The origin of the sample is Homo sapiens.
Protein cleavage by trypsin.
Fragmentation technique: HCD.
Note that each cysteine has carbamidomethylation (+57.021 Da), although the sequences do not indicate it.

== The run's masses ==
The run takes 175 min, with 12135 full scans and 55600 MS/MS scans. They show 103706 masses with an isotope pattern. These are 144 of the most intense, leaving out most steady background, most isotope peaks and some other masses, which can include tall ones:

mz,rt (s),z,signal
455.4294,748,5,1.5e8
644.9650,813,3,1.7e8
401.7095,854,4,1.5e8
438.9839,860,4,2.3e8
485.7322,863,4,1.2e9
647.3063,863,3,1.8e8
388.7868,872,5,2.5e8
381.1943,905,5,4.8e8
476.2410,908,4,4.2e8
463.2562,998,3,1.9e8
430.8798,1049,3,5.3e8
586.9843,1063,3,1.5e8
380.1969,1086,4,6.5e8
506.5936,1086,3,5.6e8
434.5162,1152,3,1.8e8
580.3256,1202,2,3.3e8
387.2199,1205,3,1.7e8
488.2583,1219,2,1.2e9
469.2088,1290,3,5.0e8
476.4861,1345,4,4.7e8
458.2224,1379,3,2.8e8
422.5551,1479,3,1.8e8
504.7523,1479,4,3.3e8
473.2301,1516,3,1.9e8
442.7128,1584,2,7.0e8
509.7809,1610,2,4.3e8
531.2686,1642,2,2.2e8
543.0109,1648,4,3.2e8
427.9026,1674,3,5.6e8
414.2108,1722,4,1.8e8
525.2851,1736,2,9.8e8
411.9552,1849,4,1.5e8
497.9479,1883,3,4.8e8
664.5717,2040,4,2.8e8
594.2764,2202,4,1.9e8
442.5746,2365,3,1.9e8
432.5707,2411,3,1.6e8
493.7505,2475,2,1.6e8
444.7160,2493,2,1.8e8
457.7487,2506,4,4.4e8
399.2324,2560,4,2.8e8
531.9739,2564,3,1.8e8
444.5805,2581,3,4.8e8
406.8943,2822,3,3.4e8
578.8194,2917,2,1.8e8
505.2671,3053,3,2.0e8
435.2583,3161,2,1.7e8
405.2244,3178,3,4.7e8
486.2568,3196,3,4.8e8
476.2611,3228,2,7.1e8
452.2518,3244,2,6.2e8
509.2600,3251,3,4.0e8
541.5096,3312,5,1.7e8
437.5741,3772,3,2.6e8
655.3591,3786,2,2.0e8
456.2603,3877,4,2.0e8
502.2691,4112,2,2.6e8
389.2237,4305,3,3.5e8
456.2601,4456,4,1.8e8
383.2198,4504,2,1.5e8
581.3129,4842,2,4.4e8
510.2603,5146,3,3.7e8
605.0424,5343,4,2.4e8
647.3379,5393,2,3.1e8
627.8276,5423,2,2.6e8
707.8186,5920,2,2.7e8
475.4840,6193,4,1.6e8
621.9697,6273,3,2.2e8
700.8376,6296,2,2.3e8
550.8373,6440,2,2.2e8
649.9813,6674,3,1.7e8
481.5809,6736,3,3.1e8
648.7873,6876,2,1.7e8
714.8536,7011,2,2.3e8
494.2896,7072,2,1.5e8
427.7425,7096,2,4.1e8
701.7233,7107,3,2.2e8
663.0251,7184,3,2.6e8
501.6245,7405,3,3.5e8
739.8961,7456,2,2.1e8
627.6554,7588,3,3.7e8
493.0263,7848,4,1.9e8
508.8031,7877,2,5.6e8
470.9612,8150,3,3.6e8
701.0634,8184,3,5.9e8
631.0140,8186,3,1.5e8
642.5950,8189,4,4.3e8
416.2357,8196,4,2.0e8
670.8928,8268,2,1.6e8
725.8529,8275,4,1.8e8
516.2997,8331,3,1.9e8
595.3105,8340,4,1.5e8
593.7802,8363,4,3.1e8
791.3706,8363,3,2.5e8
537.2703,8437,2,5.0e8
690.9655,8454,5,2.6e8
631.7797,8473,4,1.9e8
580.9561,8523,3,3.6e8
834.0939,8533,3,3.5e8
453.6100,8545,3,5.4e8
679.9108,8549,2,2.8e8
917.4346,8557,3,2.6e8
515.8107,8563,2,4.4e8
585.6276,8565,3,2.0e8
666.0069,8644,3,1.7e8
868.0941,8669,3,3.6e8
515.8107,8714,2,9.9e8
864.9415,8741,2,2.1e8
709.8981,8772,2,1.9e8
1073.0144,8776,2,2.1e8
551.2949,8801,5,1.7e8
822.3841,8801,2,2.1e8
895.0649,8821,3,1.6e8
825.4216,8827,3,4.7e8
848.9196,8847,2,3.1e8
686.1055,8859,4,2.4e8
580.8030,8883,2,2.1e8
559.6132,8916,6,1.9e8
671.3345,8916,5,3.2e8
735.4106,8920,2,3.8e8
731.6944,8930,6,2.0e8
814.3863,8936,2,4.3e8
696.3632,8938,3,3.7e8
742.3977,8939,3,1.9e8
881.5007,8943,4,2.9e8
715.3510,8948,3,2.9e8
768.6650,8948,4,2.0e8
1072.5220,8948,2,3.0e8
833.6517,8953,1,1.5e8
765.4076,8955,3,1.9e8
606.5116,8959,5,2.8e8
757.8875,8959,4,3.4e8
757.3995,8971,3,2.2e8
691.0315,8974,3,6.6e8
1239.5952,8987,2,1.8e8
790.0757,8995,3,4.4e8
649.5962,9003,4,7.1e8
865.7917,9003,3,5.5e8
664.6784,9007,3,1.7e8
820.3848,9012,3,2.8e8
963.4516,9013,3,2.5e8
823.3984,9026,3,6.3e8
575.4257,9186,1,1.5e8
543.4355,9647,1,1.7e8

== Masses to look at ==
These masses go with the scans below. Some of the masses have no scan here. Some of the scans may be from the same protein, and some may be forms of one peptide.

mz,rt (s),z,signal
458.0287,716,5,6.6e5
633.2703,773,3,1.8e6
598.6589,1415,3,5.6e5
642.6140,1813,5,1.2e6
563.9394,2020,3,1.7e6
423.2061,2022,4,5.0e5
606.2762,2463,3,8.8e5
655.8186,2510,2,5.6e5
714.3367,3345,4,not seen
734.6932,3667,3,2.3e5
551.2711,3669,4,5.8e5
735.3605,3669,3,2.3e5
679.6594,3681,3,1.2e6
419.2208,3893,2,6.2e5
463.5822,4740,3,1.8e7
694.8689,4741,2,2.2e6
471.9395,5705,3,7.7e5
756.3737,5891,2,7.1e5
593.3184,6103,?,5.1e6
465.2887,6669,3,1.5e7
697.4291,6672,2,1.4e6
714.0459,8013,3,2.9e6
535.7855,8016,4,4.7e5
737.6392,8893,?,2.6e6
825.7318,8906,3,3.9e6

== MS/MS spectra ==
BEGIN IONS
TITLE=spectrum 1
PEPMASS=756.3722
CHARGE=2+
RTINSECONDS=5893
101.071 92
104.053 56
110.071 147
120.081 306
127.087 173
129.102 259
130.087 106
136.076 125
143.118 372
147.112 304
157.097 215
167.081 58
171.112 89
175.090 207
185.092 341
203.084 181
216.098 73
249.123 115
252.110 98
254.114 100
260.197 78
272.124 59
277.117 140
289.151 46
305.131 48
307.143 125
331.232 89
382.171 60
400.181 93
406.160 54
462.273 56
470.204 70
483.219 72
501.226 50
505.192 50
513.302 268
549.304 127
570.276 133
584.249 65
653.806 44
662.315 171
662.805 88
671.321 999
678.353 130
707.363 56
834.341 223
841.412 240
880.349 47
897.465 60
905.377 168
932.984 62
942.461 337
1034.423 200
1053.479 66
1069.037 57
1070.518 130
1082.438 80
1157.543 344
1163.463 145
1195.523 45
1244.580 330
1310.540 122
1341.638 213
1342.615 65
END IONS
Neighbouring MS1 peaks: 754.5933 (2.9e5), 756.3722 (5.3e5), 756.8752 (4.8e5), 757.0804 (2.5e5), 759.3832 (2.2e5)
Matches:
#1 GIPSSQTYESMAIK | secure
Source protein: Protein unc-13 homolog C (UNC13C, Q8NB66)
Peak assignments: 671.321 -> y12(2+), 143.118 -> a2, 1157.543 -> y10, 185.092 -> int. PS, 942.461 -> y8, 1244.580 -> y11, 147.112 -> y1, 129.102 -> y1-H2O, 841.412 -> y7, 157.097 -> int. PS-CO, 1341.638 -> y12, 662.315 -> y12-H2O(2+), 570.276 -> y10-H2O(2+), 1070.518 -> y9, 678.353 -> y6, 549.304 -> y5, 136.076 -> imm Y, 130.087 -> y1-NH3, 254.114 -> int. PSS-H2O, 400.181 -> int. PSSQ, 101.071 -> imm Q, 171.112 -> b2, 331.232 -> y3, 662.805 -> y12-NH3(2+), 260.197 -> y2, 216.098 -> int. SQ, 1053.479 -> y9-NH3, 272.124 -> int. PSS, 167.081 -> int. PS-H2O, 104.053 -> imm M, 462.273 -> y4
Probably co-isolated: AMFEEAYSNYCK (2+), giving 203.084 -> b2, 307.143 -> y2, 470.204 -> y3, 584.249 -> y4, 834.341 -> y6, 905.377 -> y7, 1034.423 -> y8, 1163.463 -> y9, 1310.540 -> y10

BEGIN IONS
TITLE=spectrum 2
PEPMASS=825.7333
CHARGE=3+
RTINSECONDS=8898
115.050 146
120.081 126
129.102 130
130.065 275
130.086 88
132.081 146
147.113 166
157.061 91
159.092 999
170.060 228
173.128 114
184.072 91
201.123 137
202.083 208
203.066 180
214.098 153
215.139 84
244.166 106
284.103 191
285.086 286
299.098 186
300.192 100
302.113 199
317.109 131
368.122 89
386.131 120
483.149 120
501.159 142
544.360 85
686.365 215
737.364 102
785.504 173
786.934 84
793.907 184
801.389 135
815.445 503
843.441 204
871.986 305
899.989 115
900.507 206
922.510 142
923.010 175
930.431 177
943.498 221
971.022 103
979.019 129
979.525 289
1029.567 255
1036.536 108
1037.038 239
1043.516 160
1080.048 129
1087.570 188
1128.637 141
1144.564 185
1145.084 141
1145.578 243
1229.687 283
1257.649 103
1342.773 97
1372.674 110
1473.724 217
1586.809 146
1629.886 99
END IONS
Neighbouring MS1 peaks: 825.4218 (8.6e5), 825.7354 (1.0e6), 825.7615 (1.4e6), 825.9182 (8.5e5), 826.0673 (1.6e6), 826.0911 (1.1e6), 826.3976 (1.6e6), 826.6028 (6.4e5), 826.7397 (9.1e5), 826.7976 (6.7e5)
Matches:
#1 GGSDSDASLVITDLTLEDYGRYK | secure
Source protein: Hyaluronan and proteoglycan link protein 1 (HAPLN1, P10915)
Peak assignments: 979.525 -> y17(2+) isotope, 1037.038 -> y18(2+) isotope, 943.498 -> y16(2+), 1473.724 -> y12, 686.365 -> y5, 202.083 -> b3, 843.441 -> y14(2+), 299.098 -> b4-H2O, 1144.564 -> y9, 793.907 -> y13(2+), 930.431 -> y7, 147.113 -> y1, 1043.516 -> y8, 1586.809 -> y13, 115.050 -> b2, 501.159 -> b6-H2O, 801.389 -> y6, 317.109 -> b4, 129.102 -> y1-H2O, 1080.048 -> y19(2+), 979.019 -> y17(2+), 386.131 -> b5-H2O, 899.989 -> y15(2+), 1372.674 -> y11, 1036.536 -> y18(2+), 1257.649 -> y10, 737.364 -> y12(2+), 300.192 -> int. SLV, 184.072 -> b3-H2O, 130.086 -> y1-NH3
Probably co-isolated: WNTDNTLGTEITVEDQLARGLK (3+), giving 544.360 -> y5, 785.504 -> y7, 1029.567 -> y9, 1128.637 -> y10, 1229.687 -> y11, 1342.773 -> y12, 1629.886 -> y15

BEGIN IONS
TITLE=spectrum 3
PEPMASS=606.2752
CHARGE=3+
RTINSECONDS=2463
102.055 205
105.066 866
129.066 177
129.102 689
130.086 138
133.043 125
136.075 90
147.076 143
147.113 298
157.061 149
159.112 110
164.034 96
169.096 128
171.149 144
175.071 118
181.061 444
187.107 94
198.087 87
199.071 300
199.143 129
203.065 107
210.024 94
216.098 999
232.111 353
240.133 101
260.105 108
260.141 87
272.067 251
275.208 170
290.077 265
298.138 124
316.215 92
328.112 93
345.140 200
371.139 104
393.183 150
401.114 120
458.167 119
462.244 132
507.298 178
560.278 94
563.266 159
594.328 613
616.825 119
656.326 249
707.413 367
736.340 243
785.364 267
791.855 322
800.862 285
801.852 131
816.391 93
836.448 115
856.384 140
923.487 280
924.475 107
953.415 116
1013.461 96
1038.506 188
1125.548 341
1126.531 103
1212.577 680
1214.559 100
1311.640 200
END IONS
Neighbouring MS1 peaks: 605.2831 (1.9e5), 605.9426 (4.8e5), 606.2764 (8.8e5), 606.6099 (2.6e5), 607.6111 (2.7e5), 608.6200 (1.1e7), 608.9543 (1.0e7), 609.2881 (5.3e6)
Matches:
#1 SQECVSSDSELSTMKK isolated at M+1 | secure
Source protein: Protein unc-13 homolog C (UNC13C, Q8NB66)
Peak assignments: 216.098 -> b2, 129.102 -> y1-H2O, 1212.577 -> y11, 594.328 -> y5, 707.413 -> y6, 232.111 -> int. CV-CO, 1125.548 -> y10, 791.855 -> y14-H2O(2+), 199.071 -> b2-NH3, 147.113 -> y1, 800.862 -> y14(2+), 923.487 -> y8, 656.326 -> y12(2+), 736.340 -> y13(2+), 102.055 -> imm E, 1311.640 -> y12, 345.140 -> b3, 1038.506 -> y9, 507.298 -> y4, 275.208 -> y2, 157.061 -> int. SS-H2O, 147.076 -> int. SS-CO, 856.384 -> y15-NH3(2+), 130.086 -> y1-NH3, 462.244 -> y8(2+), 169.096 -> int. VS-H2O, 133.043 -> imm C(cam), 175.071 -> int. SS, 836.448 -> y7, 159.112 -> int. VS-CO, 260.105 -> int. CV, 203.065 -> int. SD, 187.107 -> int. VS, 328.112 -> b3-NH3, 260.141 -> int. MK, 198.087 -> b2-H2O

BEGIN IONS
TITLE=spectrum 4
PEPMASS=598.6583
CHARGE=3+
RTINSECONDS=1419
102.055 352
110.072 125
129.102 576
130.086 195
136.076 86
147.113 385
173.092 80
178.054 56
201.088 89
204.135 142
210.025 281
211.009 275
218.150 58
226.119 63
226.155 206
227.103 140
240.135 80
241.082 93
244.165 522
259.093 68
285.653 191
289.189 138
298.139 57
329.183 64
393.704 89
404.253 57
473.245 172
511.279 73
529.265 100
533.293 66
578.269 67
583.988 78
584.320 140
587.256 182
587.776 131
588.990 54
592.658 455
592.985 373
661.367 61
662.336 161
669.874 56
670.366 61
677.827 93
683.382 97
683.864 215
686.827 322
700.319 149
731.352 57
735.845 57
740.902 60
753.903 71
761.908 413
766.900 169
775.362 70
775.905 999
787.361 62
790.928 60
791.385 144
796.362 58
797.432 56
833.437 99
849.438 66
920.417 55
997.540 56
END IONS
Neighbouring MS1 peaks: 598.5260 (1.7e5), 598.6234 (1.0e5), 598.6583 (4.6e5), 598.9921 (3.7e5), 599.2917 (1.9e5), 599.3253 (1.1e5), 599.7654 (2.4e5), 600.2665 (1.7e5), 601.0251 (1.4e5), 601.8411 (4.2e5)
Matches:
#1 GRTASPINSPARGTPSPK | probable
Source protein: Fibronectin type III and SPRY domain-containing protein 1 (FSD1, Q9BTV5)
Peak assignments: 775.905 -> b16(2+), 129.102 -> y1-H2O, 244.165 -> y2, 592.658 -> prec-H2O(3+), 147.113 -> y1, 592.985 -> prec-NH3(3+), 683.864 -> b14(2+), 226.155 -> y2-H2O, 130.086 -> y1-NH3, 285.653 -> b6(2+), 473.245 -> b5, 766.900 -> b16-H2O(2+), 683.382 -> b7, 173.092 -> int. TA, 661.367 -> y13(2+), 790.928 -> y16(2+), 997.540 -> y10, 797.432 -> b8

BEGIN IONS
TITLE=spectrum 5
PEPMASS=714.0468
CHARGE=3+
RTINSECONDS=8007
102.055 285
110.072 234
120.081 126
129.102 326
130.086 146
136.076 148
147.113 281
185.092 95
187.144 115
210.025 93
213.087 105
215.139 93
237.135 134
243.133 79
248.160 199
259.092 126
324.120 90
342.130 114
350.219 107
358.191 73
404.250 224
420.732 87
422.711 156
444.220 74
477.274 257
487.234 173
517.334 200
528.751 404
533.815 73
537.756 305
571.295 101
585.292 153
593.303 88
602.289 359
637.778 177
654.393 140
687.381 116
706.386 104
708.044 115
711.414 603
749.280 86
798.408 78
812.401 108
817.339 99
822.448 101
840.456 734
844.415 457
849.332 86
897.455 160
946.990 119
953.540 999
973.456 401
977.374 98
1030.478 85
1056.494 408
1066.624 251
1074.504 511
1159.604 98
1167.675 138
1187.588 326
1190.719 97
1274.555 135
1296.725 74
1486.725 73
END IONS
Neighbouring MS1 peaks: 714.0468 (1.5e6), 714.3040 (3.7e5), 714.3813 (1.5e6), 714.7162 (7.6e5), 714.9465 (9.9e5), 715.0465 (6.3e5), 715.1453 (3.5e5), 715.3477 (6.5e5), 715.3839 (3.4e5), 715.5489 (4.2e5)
Matches:
#1 RTGETGIEETILEGHLGVTK | secure
Source protein: Ubiquitin carboxyl-terminal hydrolase 9X (USP9X, Q93008)
Peak assignments: 953.540 -> y9, 840.456 -> y8, 711.414 -> y7, 1074.504 -> b10, 844.415 -> b8, 1056.494 -> b10-H2O, 528.751 -> b10-H2O(2+), 973.456 -> b9, 602.289 -> b6, 129.102 -> y1-H2O, 1187.588 -> b11, 537.756 -> b10(2+), 102.055 -> imm E, 147.113 -> y1, 477.274 -> y9(2+), 1066.624 -> y10, 110.072 -> imm H, 404.250 -> y4, 517.334 -> y5, 248.160 -> y2, 487.234 -> b9(2+), 897.455 -> b17(2+), 422.711 -> b8(2+), 585.292 -> b11-H2O(2+), 130.086 -> y1-NH3, 654.393 -> y6, 1167.675 -> y11, 259.092 -> int. EE, 946.990 -> b18(2+), 708.044 -> prec-H2O(3+), 187.144 -> int. TI-CO, 812.401 -> b15(2+), 822.448 -> y8-H2O, 215.139 -> int. TI, 420.732 -> y8(2+), 243.133 -> int. IE, 444.220 -> b4, 1296.725 -> y12, 533.815 -> y10(2+), 358.191 -> b7(2+), 1486.725 -> b14

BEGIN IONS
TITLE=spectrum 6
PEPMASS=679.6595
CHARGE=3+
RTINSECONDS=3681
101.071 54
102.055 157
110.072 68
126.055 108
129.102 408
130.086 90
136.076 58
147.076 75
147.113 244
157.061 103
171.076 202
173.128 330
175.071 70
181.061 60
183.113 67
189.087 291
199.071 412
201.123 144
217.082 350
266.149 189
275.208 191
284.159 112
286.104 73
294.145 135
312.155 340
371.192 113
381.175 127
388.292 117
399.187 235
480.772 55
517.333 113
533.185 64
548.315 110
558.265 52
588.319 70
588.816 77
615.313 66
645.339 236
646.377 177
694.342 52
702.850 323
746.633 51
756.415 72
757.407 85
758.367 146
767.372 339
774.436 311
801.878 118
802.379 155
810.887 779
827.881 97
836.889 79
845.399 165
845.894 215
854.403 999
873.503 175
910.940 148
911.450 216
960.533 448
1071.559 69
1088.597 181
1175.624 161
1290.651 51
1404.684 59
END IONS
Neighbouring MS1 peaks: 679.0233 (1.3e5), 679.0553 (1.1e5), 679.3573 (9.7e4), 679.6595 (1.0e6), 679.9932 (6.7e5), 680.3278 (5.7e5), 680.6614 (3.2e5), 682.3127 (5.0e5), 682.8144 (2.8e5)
Matches:
#1 ESLSSEDNSQSVQEELKK | secure
Source protein: Rab effector MyRIP (MYRIP, Q8NFW9)
Peak assignments: 854.403 -> y15(2+), 810.887 -> y14(2+), 960.533 -> y8, 199.071 -> b2-H2O, 129.102 -> y1-H2O, 217.082 -> b2, 312.155 -> b3-H2O, 767.372 -> y13(2+), 173.128 -> int. SL-CO, 702.850 -> y12(2+), 774.436 -> y6, 189.087 -> a2, 147.113 -> y1, 645.339 -> y11(2+), 399.187 -> b4-H2O, 911.450 -> y16(2+) isotope, 845.894 -> y15-NH3(2+), 275.208 -> y2, 1088.597 -> y9, 646.377 -> y5, 873.503 -> y7, 845.399 -> y15-H2O(2+), 1175.624 -> y10, 102.055 -> a1, 802.379 -> y14-NH3(2+), 910.940 -> y16(2+), 758.367 -> y13-H2O(2+), 201.123 -> int. SL, 801.878 -> y14-H2O(2+), 388.292 -> y3, 517.333 -> y4, 157.061 -> int. SS-H2O, 130.086 -> y1-NH3, 757.407 -> y6-NH3, 588.816 -> y10(2+) isotope, 147.076 -> int. SS-CO, 588.319 -> y10(2+), 175.071 -> int. SS, 1071.559 -> y9-NH3, 183.113 -> int. SL-H2O, 1404.684 -> y12, 480.772 -> y8(2+), 101.071 -> imm Q, 694.342 -> y12-NH3(2+)

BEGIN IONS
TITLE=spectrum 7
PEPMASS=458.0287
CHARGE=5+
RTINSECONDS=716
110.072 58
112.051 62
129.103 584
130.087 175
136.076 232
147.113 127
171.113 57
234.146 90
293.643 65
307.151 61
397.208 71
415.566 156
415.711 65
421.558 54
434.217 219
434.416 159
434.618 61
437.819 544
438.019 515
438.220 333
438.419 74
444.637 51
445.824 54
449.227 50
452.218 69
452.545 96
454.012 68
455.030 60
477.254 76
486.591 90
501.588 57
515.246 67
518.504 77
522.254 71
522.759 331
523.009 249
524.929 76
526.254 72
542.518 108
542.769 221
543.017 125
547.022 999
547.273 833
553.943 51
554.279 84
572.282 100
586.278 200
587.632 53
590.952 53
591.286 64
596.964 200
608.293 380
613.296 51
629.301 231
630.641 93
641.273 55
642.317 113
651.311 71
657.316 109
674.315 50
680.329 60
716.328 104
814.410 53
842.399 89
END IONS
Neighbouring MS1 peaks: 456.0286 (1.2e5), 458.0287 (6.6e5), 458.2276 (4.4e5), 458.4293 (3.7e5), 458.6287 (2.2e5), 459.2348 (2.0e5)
Matches:
#1 TPERTEASAKPRPHSDEYSK | probable
Source protein: Neuronal tyrosine-phosphorylated phosphoinositide-3-kinase adapter 2 (NYAP2, Q9P242)
Peak assignments: 129.103 -> y1-H2O, 437.819 -> y19(5+), 438.019 -> y19(5+) isotope, 608.293 -> y10(2+), 438.220 -> y19(5+) 2nd isotope, 136.076 -> imm Y, 130.087 -> y1-NH3, 147.113 -> y1, 572.282 -> prec(4+), 630.641 -> b17(3+), 234.146 -> y2, 842.399 -> y15-H2O(2+), 524.929 -> y14(3+), 438.419 -> y19(5+) 3rd isotope, 526.254 -> y4, 397.208 -> y3, 110.072 -> imm H, 171.113 -> a2, 641.273 -> y5, 814.410 -> b15-H2O(2+), 587.632 -> b16(3+)

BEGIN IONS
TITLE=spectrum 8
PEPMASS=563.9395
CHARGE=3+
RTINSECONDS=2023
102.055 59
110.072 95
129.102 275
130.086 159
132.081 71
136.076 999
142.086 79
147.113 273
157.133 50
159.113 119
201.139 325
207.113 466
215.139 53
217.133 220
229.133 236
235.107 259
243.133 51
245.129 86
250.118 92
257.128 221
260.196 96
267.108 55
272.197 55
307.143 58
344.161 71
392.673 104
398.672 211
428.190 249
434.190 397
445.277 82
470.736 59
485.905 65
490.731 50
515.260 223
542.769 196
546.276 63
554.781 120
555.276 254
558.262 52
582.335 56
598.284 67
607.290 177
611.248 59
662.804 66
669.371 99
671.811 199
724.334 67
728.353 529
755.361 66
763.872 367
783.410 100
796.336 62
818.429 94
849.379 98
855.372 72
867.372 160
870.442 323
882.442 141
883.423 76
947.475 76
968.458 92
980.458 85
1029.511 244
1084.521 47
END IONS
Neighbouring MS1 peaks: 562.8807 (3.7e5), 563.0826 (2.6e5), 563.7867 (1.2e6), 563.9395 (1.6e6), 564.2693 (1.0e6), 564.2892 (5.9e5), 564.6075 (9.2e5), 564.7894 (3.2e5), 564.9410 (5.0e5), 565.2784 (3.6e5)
Matches:
#1 YALEEHENQRLCK | secure
Source protein: Protein unc-13 homolog C (UNC13C, Q8NB66)
Peak assignments: 136.076 -> imm Y, 728.353 -> y11(2+), 207.113 -> a2, 763.872 -> y12(2+), 129.102 -> y1-H2O, 147.113 -> y1, 235.107 -> b2, 671.811 -> y10(2+), 542.769 -> y8(2+), 607.290 -> y9(2+), 130.086 -> y1-NH3, 110.072 -> imm H, 818.429 -> y6, 947.475 -> y7, 598.284 -> y9-H2O(2+), 662.804 -> y10-H2O(2+), 755.361 -> y12-NH3(2+), 485.905 -> y11(3+), 102.055 -> imm E, 307.143 -> y2, 267.108 -> int. EH, 215.139 -> int. LE-CO, 558.262 -> prec-NH3(3+), 243.133 -> int. LE, 1084.521 -> y8

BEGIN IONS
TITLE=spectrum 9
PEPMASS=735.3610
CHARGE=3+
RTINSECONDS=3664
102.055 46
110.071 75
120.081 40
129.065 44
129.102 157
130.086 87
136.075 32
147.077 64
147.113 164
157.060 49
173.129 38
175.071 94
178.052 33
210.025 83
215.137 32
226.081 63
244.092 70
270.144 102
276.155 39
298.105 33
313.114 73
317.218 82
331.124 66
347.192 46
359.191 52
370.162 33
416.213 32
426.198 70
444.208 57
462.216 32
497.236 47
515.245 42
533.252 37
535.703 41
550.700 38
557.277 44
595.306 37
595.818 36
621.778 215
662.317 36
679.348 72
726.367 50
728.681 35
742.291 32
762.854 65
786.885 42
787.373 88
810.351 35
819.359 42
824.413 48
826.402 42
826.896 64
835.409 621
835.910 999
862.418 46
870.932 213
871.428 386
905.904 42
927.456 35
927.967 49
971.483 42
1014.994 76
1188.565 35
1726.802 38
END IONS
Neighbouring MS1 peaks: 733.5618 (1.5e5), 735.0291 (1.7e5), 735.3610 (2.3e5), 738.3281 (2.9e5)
Matches:
#1 SSSSLAPSEGSSDGERTLHGLK isolated at M+2 | probable
Source protein: Protein unc-13 homolog C (UNC13C, Q8NB66)
Peak assignments: 835.910 -> y16(2+) isotope, 835.409 -> y16(2+), 871.428 -> y17(2+) isotope, 870.932 -> y17(2+), 147.113 -> y1, 129.102 -> y1-H2O, 175.071 -> b2, 130.086 -> y1-NH3, 317.218 -> y3, 110.071 -> imm H, 244.092 -> b3-H2O, 331.124 -> b4-H2O, 147.077 -> a2, 826.896 -> y16-NH3(2+), 444.208 -> b5-H2O, 359.191 -> int. SSLA, 157.060 -> b2-H2O, 862.418 -> y17-NH3(2+), 102.055 -> imm E, 515.245 -> b6-H2O, 786.885 -> y15(2+), 826.402 -> y16-H2O(2+), 533.252 -> b6, 728.681 -> prec-H2O(3+), 927.456 -> y18(2+), 462.216 -> b5

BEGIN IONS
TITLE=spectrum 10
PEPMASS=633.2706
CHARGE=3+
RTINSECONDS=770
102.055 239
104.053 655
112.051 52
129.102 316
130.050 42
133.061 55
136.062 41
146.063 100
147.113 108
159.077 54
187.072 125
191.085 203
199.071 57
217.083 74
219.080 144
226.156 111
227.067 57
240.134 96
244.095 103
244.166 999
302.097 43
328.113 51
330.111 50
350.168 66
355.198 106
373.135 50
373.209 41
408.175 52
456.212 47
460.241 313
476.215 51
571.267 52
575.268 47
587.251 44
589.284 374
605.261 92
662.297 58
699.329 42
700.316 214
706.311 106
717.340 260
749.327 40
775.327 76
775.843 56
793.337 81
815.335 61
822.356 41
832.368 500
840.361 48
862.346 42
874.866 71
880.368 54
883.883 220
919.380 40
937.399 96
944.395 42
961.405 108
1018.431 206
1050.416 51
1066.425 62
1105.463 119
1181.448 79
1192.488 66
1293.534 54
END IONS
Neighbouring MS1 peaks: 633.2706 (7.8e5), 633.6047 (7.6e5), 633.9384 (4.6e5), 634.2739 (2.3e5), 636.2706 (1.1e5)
Matches:
#1 MSEKETSSGEDQESEPK | secure
Source protein: Rab effector MyRIP (MYRIP, Q8NFW9)
Peak assignments: 244.166 -> y2, 104.053 -> imm M, 832.368 -> y7, 589.284 -> y5, 129.102 -> y1-H2O, 460.241 -> y4, 717.340 -> y6, 102.055 -> imm E, 883.883 -> y16(2+), 700.316 -> y6-NH3, 1018.431 -> y9, 191.085 -> a2, 219.080 -> b2, 187.072 -> int. GE, 1105.463 -> y10, 226.156 -> y2-H2O, 961.405 -> y8, 147.113 -> y1, 706.311 -> b6, 355.198 -> y3-H2O, 937.399 -> b9, 605.261 -> b5, 793.337 -> b7, 1181.448 -> b11, 775.327 -> b7-H2O, 217.083 -> int. SE, 874.866 -> y16-H2O(2+), 1192.488 -> y11, 350.168 -> y6-H2O(2+), 1066.425 -> b10, 815.335 -> y7-NH3, 199.071 -> int. SE-H2O, 775.843 -> y14(2+), 880.368 -> b8, 159.077 -> int. GE-CO, 1293.534 -> y12, 571.267 -> y5-H2O, 408.175 -> y7-NH3(2+), 476.215 -> b4, 330.111 -> b3-H2O, 373.135 -> int. EDQ, 840.361 -> y15(2+), 587.251 -> b5-H2O, 302.097 -> int. GED, 699.329 -> y6-H2O, 862.346 -> b8-H2O, 944.395 -> y8-NH3, 373.209 -> y3, 919.380 -> b9-H2O

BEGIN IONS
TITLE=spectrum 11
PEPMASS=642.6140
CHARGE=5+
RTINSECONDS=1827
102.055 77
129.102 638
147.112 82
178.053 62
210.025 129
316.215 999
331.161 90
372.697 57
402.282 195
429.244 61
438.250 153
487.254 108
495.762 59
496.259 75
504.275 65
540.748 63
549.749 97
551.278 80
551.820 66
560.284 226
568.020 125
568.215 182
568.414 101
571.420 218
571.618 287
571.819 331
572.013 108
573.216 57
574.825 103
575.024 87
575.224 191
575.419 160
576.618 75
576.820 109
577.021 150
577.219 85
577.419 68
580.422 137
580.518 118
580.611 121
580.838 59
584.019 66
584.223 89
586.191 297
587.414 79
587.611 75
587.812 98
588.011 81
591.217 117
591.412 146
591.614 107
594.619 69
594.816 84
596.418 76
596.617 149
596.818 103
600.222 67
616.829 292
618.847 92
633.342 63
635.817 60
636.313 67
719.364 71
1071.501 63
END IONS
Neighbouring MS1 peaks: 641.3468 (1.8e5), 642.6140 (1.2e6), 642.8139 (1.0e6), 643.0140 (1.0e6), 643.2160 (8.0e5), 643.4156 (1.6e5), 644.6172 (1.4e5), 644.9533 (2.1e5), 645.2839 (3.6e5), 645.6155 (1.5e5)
Matches: none found

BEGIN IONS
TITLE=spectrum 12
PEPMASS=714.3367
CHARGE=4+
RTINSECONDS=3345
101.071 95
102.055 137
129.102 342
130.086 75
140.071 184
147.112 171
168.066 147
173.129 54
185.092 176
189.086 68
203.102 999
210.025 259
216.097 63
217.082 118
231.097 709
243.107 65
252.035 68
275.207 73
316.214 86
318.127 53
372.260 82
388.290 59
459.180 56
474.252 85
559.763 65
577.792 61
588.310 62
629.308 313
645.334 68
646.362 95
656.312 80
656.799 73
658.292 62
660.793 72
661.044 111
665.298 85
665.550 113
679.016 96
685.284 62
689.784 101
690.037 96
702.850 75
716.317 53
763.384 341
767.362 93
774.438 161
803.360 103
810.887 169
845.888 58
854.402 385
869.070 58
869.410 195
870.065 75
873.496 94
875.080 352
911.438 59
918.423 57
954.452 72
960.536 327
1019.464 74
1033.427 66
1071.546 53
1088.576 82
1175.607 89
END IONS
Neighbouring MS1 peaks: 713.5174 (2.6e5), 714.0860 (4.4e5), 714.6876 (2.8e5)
Matches:
#1 TESENQKESLSSEDNSQSVQEELKK isolated at M+1 | secure
Source protein: Rab effector MyRIP (MYRIP, Q8NFW9)
Peak assignments: 203.102 -> a2, 231.097 -> b2, 854.402 -> y15(2+), 875.080 -> y23(3+), 129.102 -> y1-H2O, 960.536 -> y8, 147.112 -> y1, 810.887 -> y14(2+), 774.438 -> y6, 102.055 -> imm E, 217.082 -> int. ES, 101.071 -> imm Q, 646.362 -> y5, 873.496 -> y7, 767.362 -> y13(2+), 1175.607 -> y10, 1088.576 -> y9, 130.086 -> y1-NH3, 702.850 -> y12(2+), 275.207 -> y2, 660.793 -> b12(2+), 954.452 -> y17(2+), 645.334 -> y11(2+), 189.086 -> int. ES-CO, 1033.427 -> b9, 243.107 -> int. NQ, 216.097 -> int. SQ, 588.310 -> y10(2+), 388.290 -> y3, 845.888 -> y15-NH3(2+), 459.180 -> int. SENQ, 716.317 -> b13-H2O(2+), 318.127 -> b3, 1071.546 -> y9-NH3

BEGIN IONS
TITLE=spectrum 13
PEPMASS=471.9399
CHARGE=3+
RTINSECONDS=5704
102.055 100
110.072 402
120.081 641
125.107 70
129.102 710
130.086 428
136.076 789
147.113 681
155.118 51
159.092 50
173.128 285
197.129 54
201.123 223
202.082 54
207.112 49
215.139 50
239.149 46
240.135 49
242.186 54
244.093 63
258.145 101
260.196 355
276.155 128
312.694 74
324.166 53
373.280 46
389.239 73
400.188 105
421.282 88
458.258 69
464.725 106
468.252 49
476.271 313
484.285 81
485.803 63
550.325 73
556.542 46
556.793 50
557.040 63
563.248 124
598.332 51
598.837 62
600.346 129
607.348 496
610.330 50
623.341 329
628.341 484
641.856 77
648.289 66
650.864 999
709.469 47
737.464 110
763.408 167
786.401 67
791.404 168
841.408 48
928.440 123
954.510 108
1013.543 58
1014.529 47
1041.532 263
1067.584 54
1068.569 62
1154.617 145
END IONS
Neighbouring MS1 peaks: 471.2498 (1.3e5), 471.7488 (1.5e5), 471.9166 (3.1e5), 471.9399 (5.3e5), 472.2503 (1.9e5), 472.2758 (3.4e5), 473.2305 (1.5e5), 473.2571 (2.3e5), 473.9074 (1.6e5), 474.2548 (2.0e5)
Matches:
#1 LSNEEIRQAILK | secure
Source protein: Disheveled-associated activator of morphogenesis 2 (DAAM2, Q86T65)
Peak assignments: 650.864 -> y11(2+), 129.102 -> y1-H2O, 147.113 -> y1, 607.348 -> y10(2+), 130.086 -> y1-NH3, 260.196 -> y2, 173.128 -> a2, 1041.532 -> b9, 201.123 -> b2, 1154.617 -> b10, 102.055 -> imm E, 421.282 -> y7(2+), 641.856 -> y11-H2O(2+), 550.325 -> y9(2+), 485.803 -> y8(2+), 598.837 -> y10-NH3(2+), 1013.543 -> a9, 242.186 -> y2-H2O, 373.280 -> y3
Probably co-isolated: VRVESGYFSLEK (3+), giving 276.155 -> y2, 389.239 -> y3, 476.271 -> y4, 484.285 -> b4, 623.341 -> y5, 628.341 -> b6, 786.401 -> y6, 791.404 -> b7

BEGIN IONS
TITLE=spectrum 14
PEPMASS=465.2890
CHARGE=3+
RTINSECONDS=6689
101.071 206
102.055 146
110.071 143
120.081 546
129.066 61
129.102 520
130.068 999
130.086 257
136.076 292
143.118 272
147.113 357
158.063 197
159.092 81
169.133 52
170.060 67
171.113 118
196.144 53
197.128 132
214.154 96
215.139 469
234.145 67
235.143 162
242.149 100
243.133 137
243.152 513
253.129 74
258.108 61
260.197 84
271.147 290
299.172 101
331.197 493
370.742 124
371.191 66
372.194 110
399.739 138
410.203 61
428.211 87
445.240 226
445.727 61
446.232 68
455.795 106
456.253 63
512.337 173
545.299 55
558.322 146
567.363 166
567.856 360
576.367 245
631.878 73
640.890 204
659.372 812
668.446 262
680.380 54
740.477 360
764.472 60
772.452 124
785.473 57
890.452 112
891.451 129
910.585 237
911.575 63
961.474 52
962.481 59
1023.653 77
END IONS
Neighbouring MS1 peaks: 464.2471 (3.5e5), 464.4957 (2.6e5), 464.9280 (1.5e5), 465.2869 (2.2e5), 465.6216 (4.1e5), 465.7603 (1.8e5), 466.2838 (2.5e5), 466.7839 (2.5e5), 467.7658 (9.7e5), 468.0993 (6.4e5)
Matches:
#1 LEQLGIPRQVLK | secure
Source protein: Rho GTPase-activating protein 1 (ARHGAP1, Q07960)
Peak assignments: 129.102 -> y1-H2O, 215.139 -> a2, 567.856 -> y10-NH3(2+), 740.477 -> y6, 147.113 -> y1, 130.086 -> y1-NH3, 576.367 -> y10(2+), 910.585 -> y8, 101.071 -> imm Q, 640.890 -> y11(2+), 512.337 -> y9(2+), 102.055 -> imm E, 243.133 -> b2, 370.742 -> y6(2+), 455.795 -> y8(2+), 299.172 -> int. QLG, 428.211 -> int. EQLG, 260.197 -> y2, 631.878 -> y11-H2O(2+), 371.191 -> b3

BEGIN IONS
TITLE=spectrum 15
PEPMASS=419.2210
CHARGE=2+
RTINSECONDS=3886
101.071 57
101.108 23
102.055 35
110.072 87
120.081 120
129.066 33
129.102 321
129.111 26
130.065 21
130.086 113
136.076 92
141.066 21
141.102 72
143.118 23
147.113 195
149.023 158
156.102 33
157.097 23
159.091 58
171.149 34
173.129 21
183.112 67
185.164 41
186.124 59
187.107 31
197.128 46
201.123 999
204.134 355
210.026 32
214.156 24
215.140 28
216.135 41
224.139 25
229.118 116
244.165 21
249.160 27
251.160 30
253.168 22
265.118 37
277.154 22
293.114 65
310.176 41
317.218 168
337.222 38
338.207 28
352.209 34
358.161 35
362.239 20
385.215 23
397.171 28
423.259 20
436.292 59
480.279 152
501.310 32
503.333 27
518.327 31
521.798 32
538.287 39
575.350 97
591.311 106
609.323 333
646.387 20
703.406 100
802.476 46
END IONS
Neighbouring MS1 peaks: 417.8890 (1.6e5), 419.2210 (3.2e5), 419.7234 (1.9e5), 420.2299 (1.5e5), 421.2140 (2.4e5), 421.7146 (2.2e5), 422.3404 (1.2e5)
Matches:
#1 DLEYLGK | secure
Source protein: Protein unc-13 homolog C (UNC13C, Q8NB66)
Peak assignments: 201.123 -> a2, 204.134 -> y2, 609.323 -> y5, 129.102 -> y1-H2O, 147.113 -> y1, 317.218 -> y3, 480.279 -> y4, 229.118 -> b2, 130.086 -> y1-NH3, 591.311 -> y5-H2O, 136.076 -> imm Y, 293.114 -> int. EY, 186.124 -> y2-H2O, 265.118 -> int. EY-CO, 102.055 -> imm E, 358.161 -> b3, 187.107 -> y2-NH3, 249.160 -> int. YL-CO, 101.108 -> imm K, 277.154 -> int. YL

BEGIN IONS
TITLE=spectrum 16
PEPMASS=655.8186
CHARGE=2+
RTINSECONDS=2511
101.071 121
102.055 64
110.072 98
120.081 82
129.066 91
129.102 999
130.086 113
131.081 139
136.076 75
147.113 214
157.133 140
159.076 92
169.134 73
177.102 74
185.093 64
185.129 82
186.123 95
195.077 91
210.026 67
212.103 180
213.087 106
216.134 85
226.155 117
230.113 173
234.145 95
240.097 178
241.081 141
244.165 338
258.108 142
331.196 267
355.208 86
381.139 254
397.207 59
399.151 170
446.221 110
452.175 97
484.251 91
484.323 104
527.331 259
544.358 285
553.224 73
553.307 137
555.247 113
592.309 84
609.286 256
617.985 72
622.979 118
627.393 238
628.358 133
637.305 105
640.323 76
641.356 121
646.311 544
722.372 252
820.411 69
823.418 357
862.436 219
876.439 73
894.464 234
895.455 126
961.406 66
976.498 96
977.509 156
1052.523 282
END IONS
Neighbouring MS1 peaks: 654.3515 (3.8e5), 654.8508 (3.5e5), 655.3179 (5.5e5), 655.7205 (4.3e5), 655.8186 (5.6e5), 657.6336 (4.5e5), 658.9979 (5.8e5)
Matches:
#1 QEGTATLYDSPK isolated at M+1 | secure
Source protein: Protein unc-13 homolog C (UNC13C, Q8NB66)
Peak assignments: 129.102 -> y1-H2O, 646.311 -> prec-H2O(2+), 823.418 -> y7, 244.165 -> y2, 1052.523 -> y10, 331.196 -> y3, 609.286 -> y5, 722.372 -> y6, 147.113 -> y1, 240.097 -> b2-H2O, 230.113 -> a2, 399.151 -> b4-NH3, 258.108 -> b2, 241.081 -> b2-NH3, 131.081 -> int. GT-CO, 101.071 -> a1, 226.155 -> y2-H2O, 130.086 -> y1-NH3, 446.221 -> y4, 159.076 -> int. GT, 136.076 -> imm Y, 876.439 -> y8-H2O, 102.055 -> imm E, 185.093 -> int. SP

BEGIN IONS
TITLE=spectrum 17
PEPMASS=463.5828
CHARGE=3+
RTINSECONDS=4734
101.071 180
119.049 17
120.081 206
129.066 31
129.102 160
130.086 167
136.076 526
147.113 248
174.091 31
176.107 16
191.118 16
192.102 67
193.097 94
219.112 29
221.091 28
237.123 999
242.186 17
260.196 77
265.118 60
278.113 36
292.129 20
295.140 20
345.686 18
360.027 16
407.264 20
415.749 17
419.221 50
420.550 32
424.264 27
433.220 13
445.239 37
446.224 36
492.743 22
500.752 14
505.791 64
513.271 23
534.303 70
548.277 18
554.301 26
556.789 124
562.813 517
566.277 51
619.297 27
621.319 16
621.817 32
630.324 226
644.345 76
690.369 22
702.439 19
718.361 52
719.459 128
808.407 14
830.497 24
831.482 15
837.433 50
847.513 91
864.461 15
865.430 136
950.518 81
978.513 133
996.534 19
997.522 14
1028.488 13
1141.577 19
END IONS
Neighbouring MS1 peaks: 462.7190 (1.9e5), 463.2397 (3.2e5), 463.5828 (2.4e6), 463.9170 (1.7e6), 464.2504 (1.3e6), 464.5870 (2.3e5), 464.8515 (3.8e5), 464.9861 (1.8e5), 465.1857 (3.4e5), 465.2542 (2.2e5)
Matches:
#1 TYGGYQGRVFLK | secure
Source protein: Hyaluronan and proteoglycan link protein 1 (HAPLN1, P10915)
Peak assignments: 237.123 -> a2, 136.076 -> imm Y, 562.813 -> y10(2+), 147.113 -> y1, 120.081 -> imm F, 101.071 -> imm Q, 130.086 -> y1-NH3, 129.102 -> y1-H2O, 719.459 -> y6, 193.097 -> int. YG-CO, 847.513 -> y7, 260.196 -> y2, 644.345 -> y11(2+), 534.303 -> y9(2+), 505.791 -> y8(2+), 265.118 -> b2, 278.113 -> int. YGG, 621.817 -> b11(2+), 221.091 -> int. YG, 424.264 -> y7(2+), 554.301 -> y10-NH3(2+), 292.129 -> int. YQ, 407.264 -> y3, 415.749 -> y7-NH3(2+), 242.186 -> y2-H2O

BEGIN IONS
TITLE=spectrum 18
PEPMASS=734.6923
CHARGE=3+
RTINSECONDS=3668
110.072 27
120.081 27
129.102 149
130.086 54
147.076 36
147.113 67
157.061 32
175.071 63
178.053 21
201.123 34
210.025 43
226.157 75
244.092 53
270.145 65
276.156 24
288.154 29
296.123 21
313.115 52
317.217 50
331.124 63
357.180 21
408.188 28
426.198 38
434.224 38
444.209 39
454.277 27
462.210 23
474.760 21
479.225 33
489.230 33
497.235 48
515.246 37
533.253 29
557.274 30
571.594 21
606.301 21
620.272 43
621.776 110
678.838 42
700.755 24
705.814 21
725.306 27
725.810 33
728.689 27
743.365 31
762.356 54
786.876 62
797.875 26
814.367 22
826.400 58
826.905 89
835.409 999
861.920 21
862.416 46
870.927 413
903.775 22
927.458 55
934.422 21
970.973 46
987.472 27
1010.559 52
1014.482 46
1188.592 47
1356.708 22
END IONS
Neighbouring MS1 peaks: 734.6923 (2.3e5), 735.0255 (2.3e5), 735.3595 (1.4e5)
Matches:
#1 SSSSLAPSEGSSDGERTLHGLK | secure
Source protein: Protein unc-13 homolog C (UNC13C, Q8NB66)
Peak assignments: 835.409 -> y16(2+), 870.927 -> y17(2+), 129.102 -> y1-H2O, 826.905 -> y16-NH3(2+), 147.113 -> y1, 270.145 -> int. SSL-H2O, 331.124 -> b4-H2O, 175.071 -> b2, 786.876 -> y15(2+), 826.400 -> y16-H2O(2+), 927.458 -> y18(2+), 130.086 -> y1-NH3, 244.092 -> b3-H2O, 1010.559 -> y9, 317.217 -> y3, 862.416 -> y17-NH3(2+), 970.973 -> y19(2+), 678.838 -> y13(2+), 444.209 -> b5-H2O, 515.246 -> b6-H2O, 147.076 -> a2, 201.123 -> int. SL, 157.061 -> b2-H2O, 743.365 -> y14(2+), 533.253 -> b6, 288.154 -> int. SSL, 728.689 -> prec-H2O(3+), 454.277 -> y4, 110.072 -> imm H, 1356.708 -> y13, 934.422 -> b19-H2O(2+), 861.920 -> y17-H2O(2+)

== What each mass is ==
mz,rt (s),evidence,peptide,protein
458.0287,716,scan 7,TPERTEASAKPRPHSDEYSK,NYAP2
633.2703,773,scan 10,MSEKETSSGEDQESEPK,MYRIP
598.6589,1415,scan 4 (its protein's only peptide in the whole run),GRTASPINSPARGTPSPK,FSD1 (rests on one peptide)
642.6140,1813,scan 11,unknown,-
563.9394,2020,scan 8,YALEEHENQRLCK,UNC13C
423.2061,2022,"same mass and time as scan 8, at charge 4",YALEEHENQRLCK,UNC13C
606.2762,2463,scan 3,SQECVSSDSELSTMKK isolated at M+1,UNC13C
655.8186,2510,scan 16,QEGTATLYDSPK isolated at M+1,UNC13C
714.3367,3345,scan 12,TESENQKESLSSEDNSQSVQEELKK isolated at M+1,MYRIP
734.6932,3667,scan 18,SSSSLAPSEGSSDGERTLHGLK,UNC13C
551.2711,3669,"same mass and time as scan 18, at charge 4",SSSSLAPSEGSSDGERTLHGLK,UNC13C
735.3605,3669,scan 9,SSSSLAPSEGSSDGERTLHGLK isolated at M+2,UNC13C
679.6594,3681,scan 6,ESLSSEDNSQSVQEELKK,MYRIP
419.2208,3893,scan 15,DLEYLGK,UNC13C
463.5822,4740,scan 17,TYGGYQGRVFLK,HAPLN1
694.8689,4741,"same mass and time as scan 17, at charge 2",TYGGYQGRVFLK,HAPLN1
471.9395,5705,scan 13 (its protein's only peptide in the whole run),LSNEEIRQAILK,DAAM2 (rests on one peptide)
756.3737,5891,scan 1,GIPSSQTYESMAIK,UNC13C
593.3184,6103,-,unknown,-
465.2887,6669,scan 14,LEQLGIPRQVLK,ARHGAP1
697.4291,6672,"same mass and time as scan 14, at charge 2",LEQLGIPRQVLK,ARHGAP1
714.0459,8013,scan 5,RTGETGIEETILEGHLGVTK,USP9X
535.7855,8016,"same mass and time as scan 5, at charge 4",RTGETGIEETILEGHLGVTK,USP9X
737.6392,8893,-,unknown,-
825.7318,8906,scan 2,GGSDSDASLVITDLTLEDYGRYK,HAPLN1

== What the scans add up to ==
- Scans 1, 3, 8, 9, 15, 16 and 18: 6 peptides of Protein unc-13 homolog C (UNC13C, Q8NB66). These scans cover residues 156-177, 190-205, 420-433, 591-602, 694-700 and 1641-1653 of its 2214 residues.
- Scans 2 and 17: 2 peptides of Hyaluronan and proteoglycan link protein 1 (HAPLN1, P10915). These scans cover residues 104-138 of its 354 residues.
- Scans 6, 10 and 12: 3 peptides of Rab effector MyRIP (MYRIP, Q8NFW9). These scans cover residues 594-635 of its 859 residues.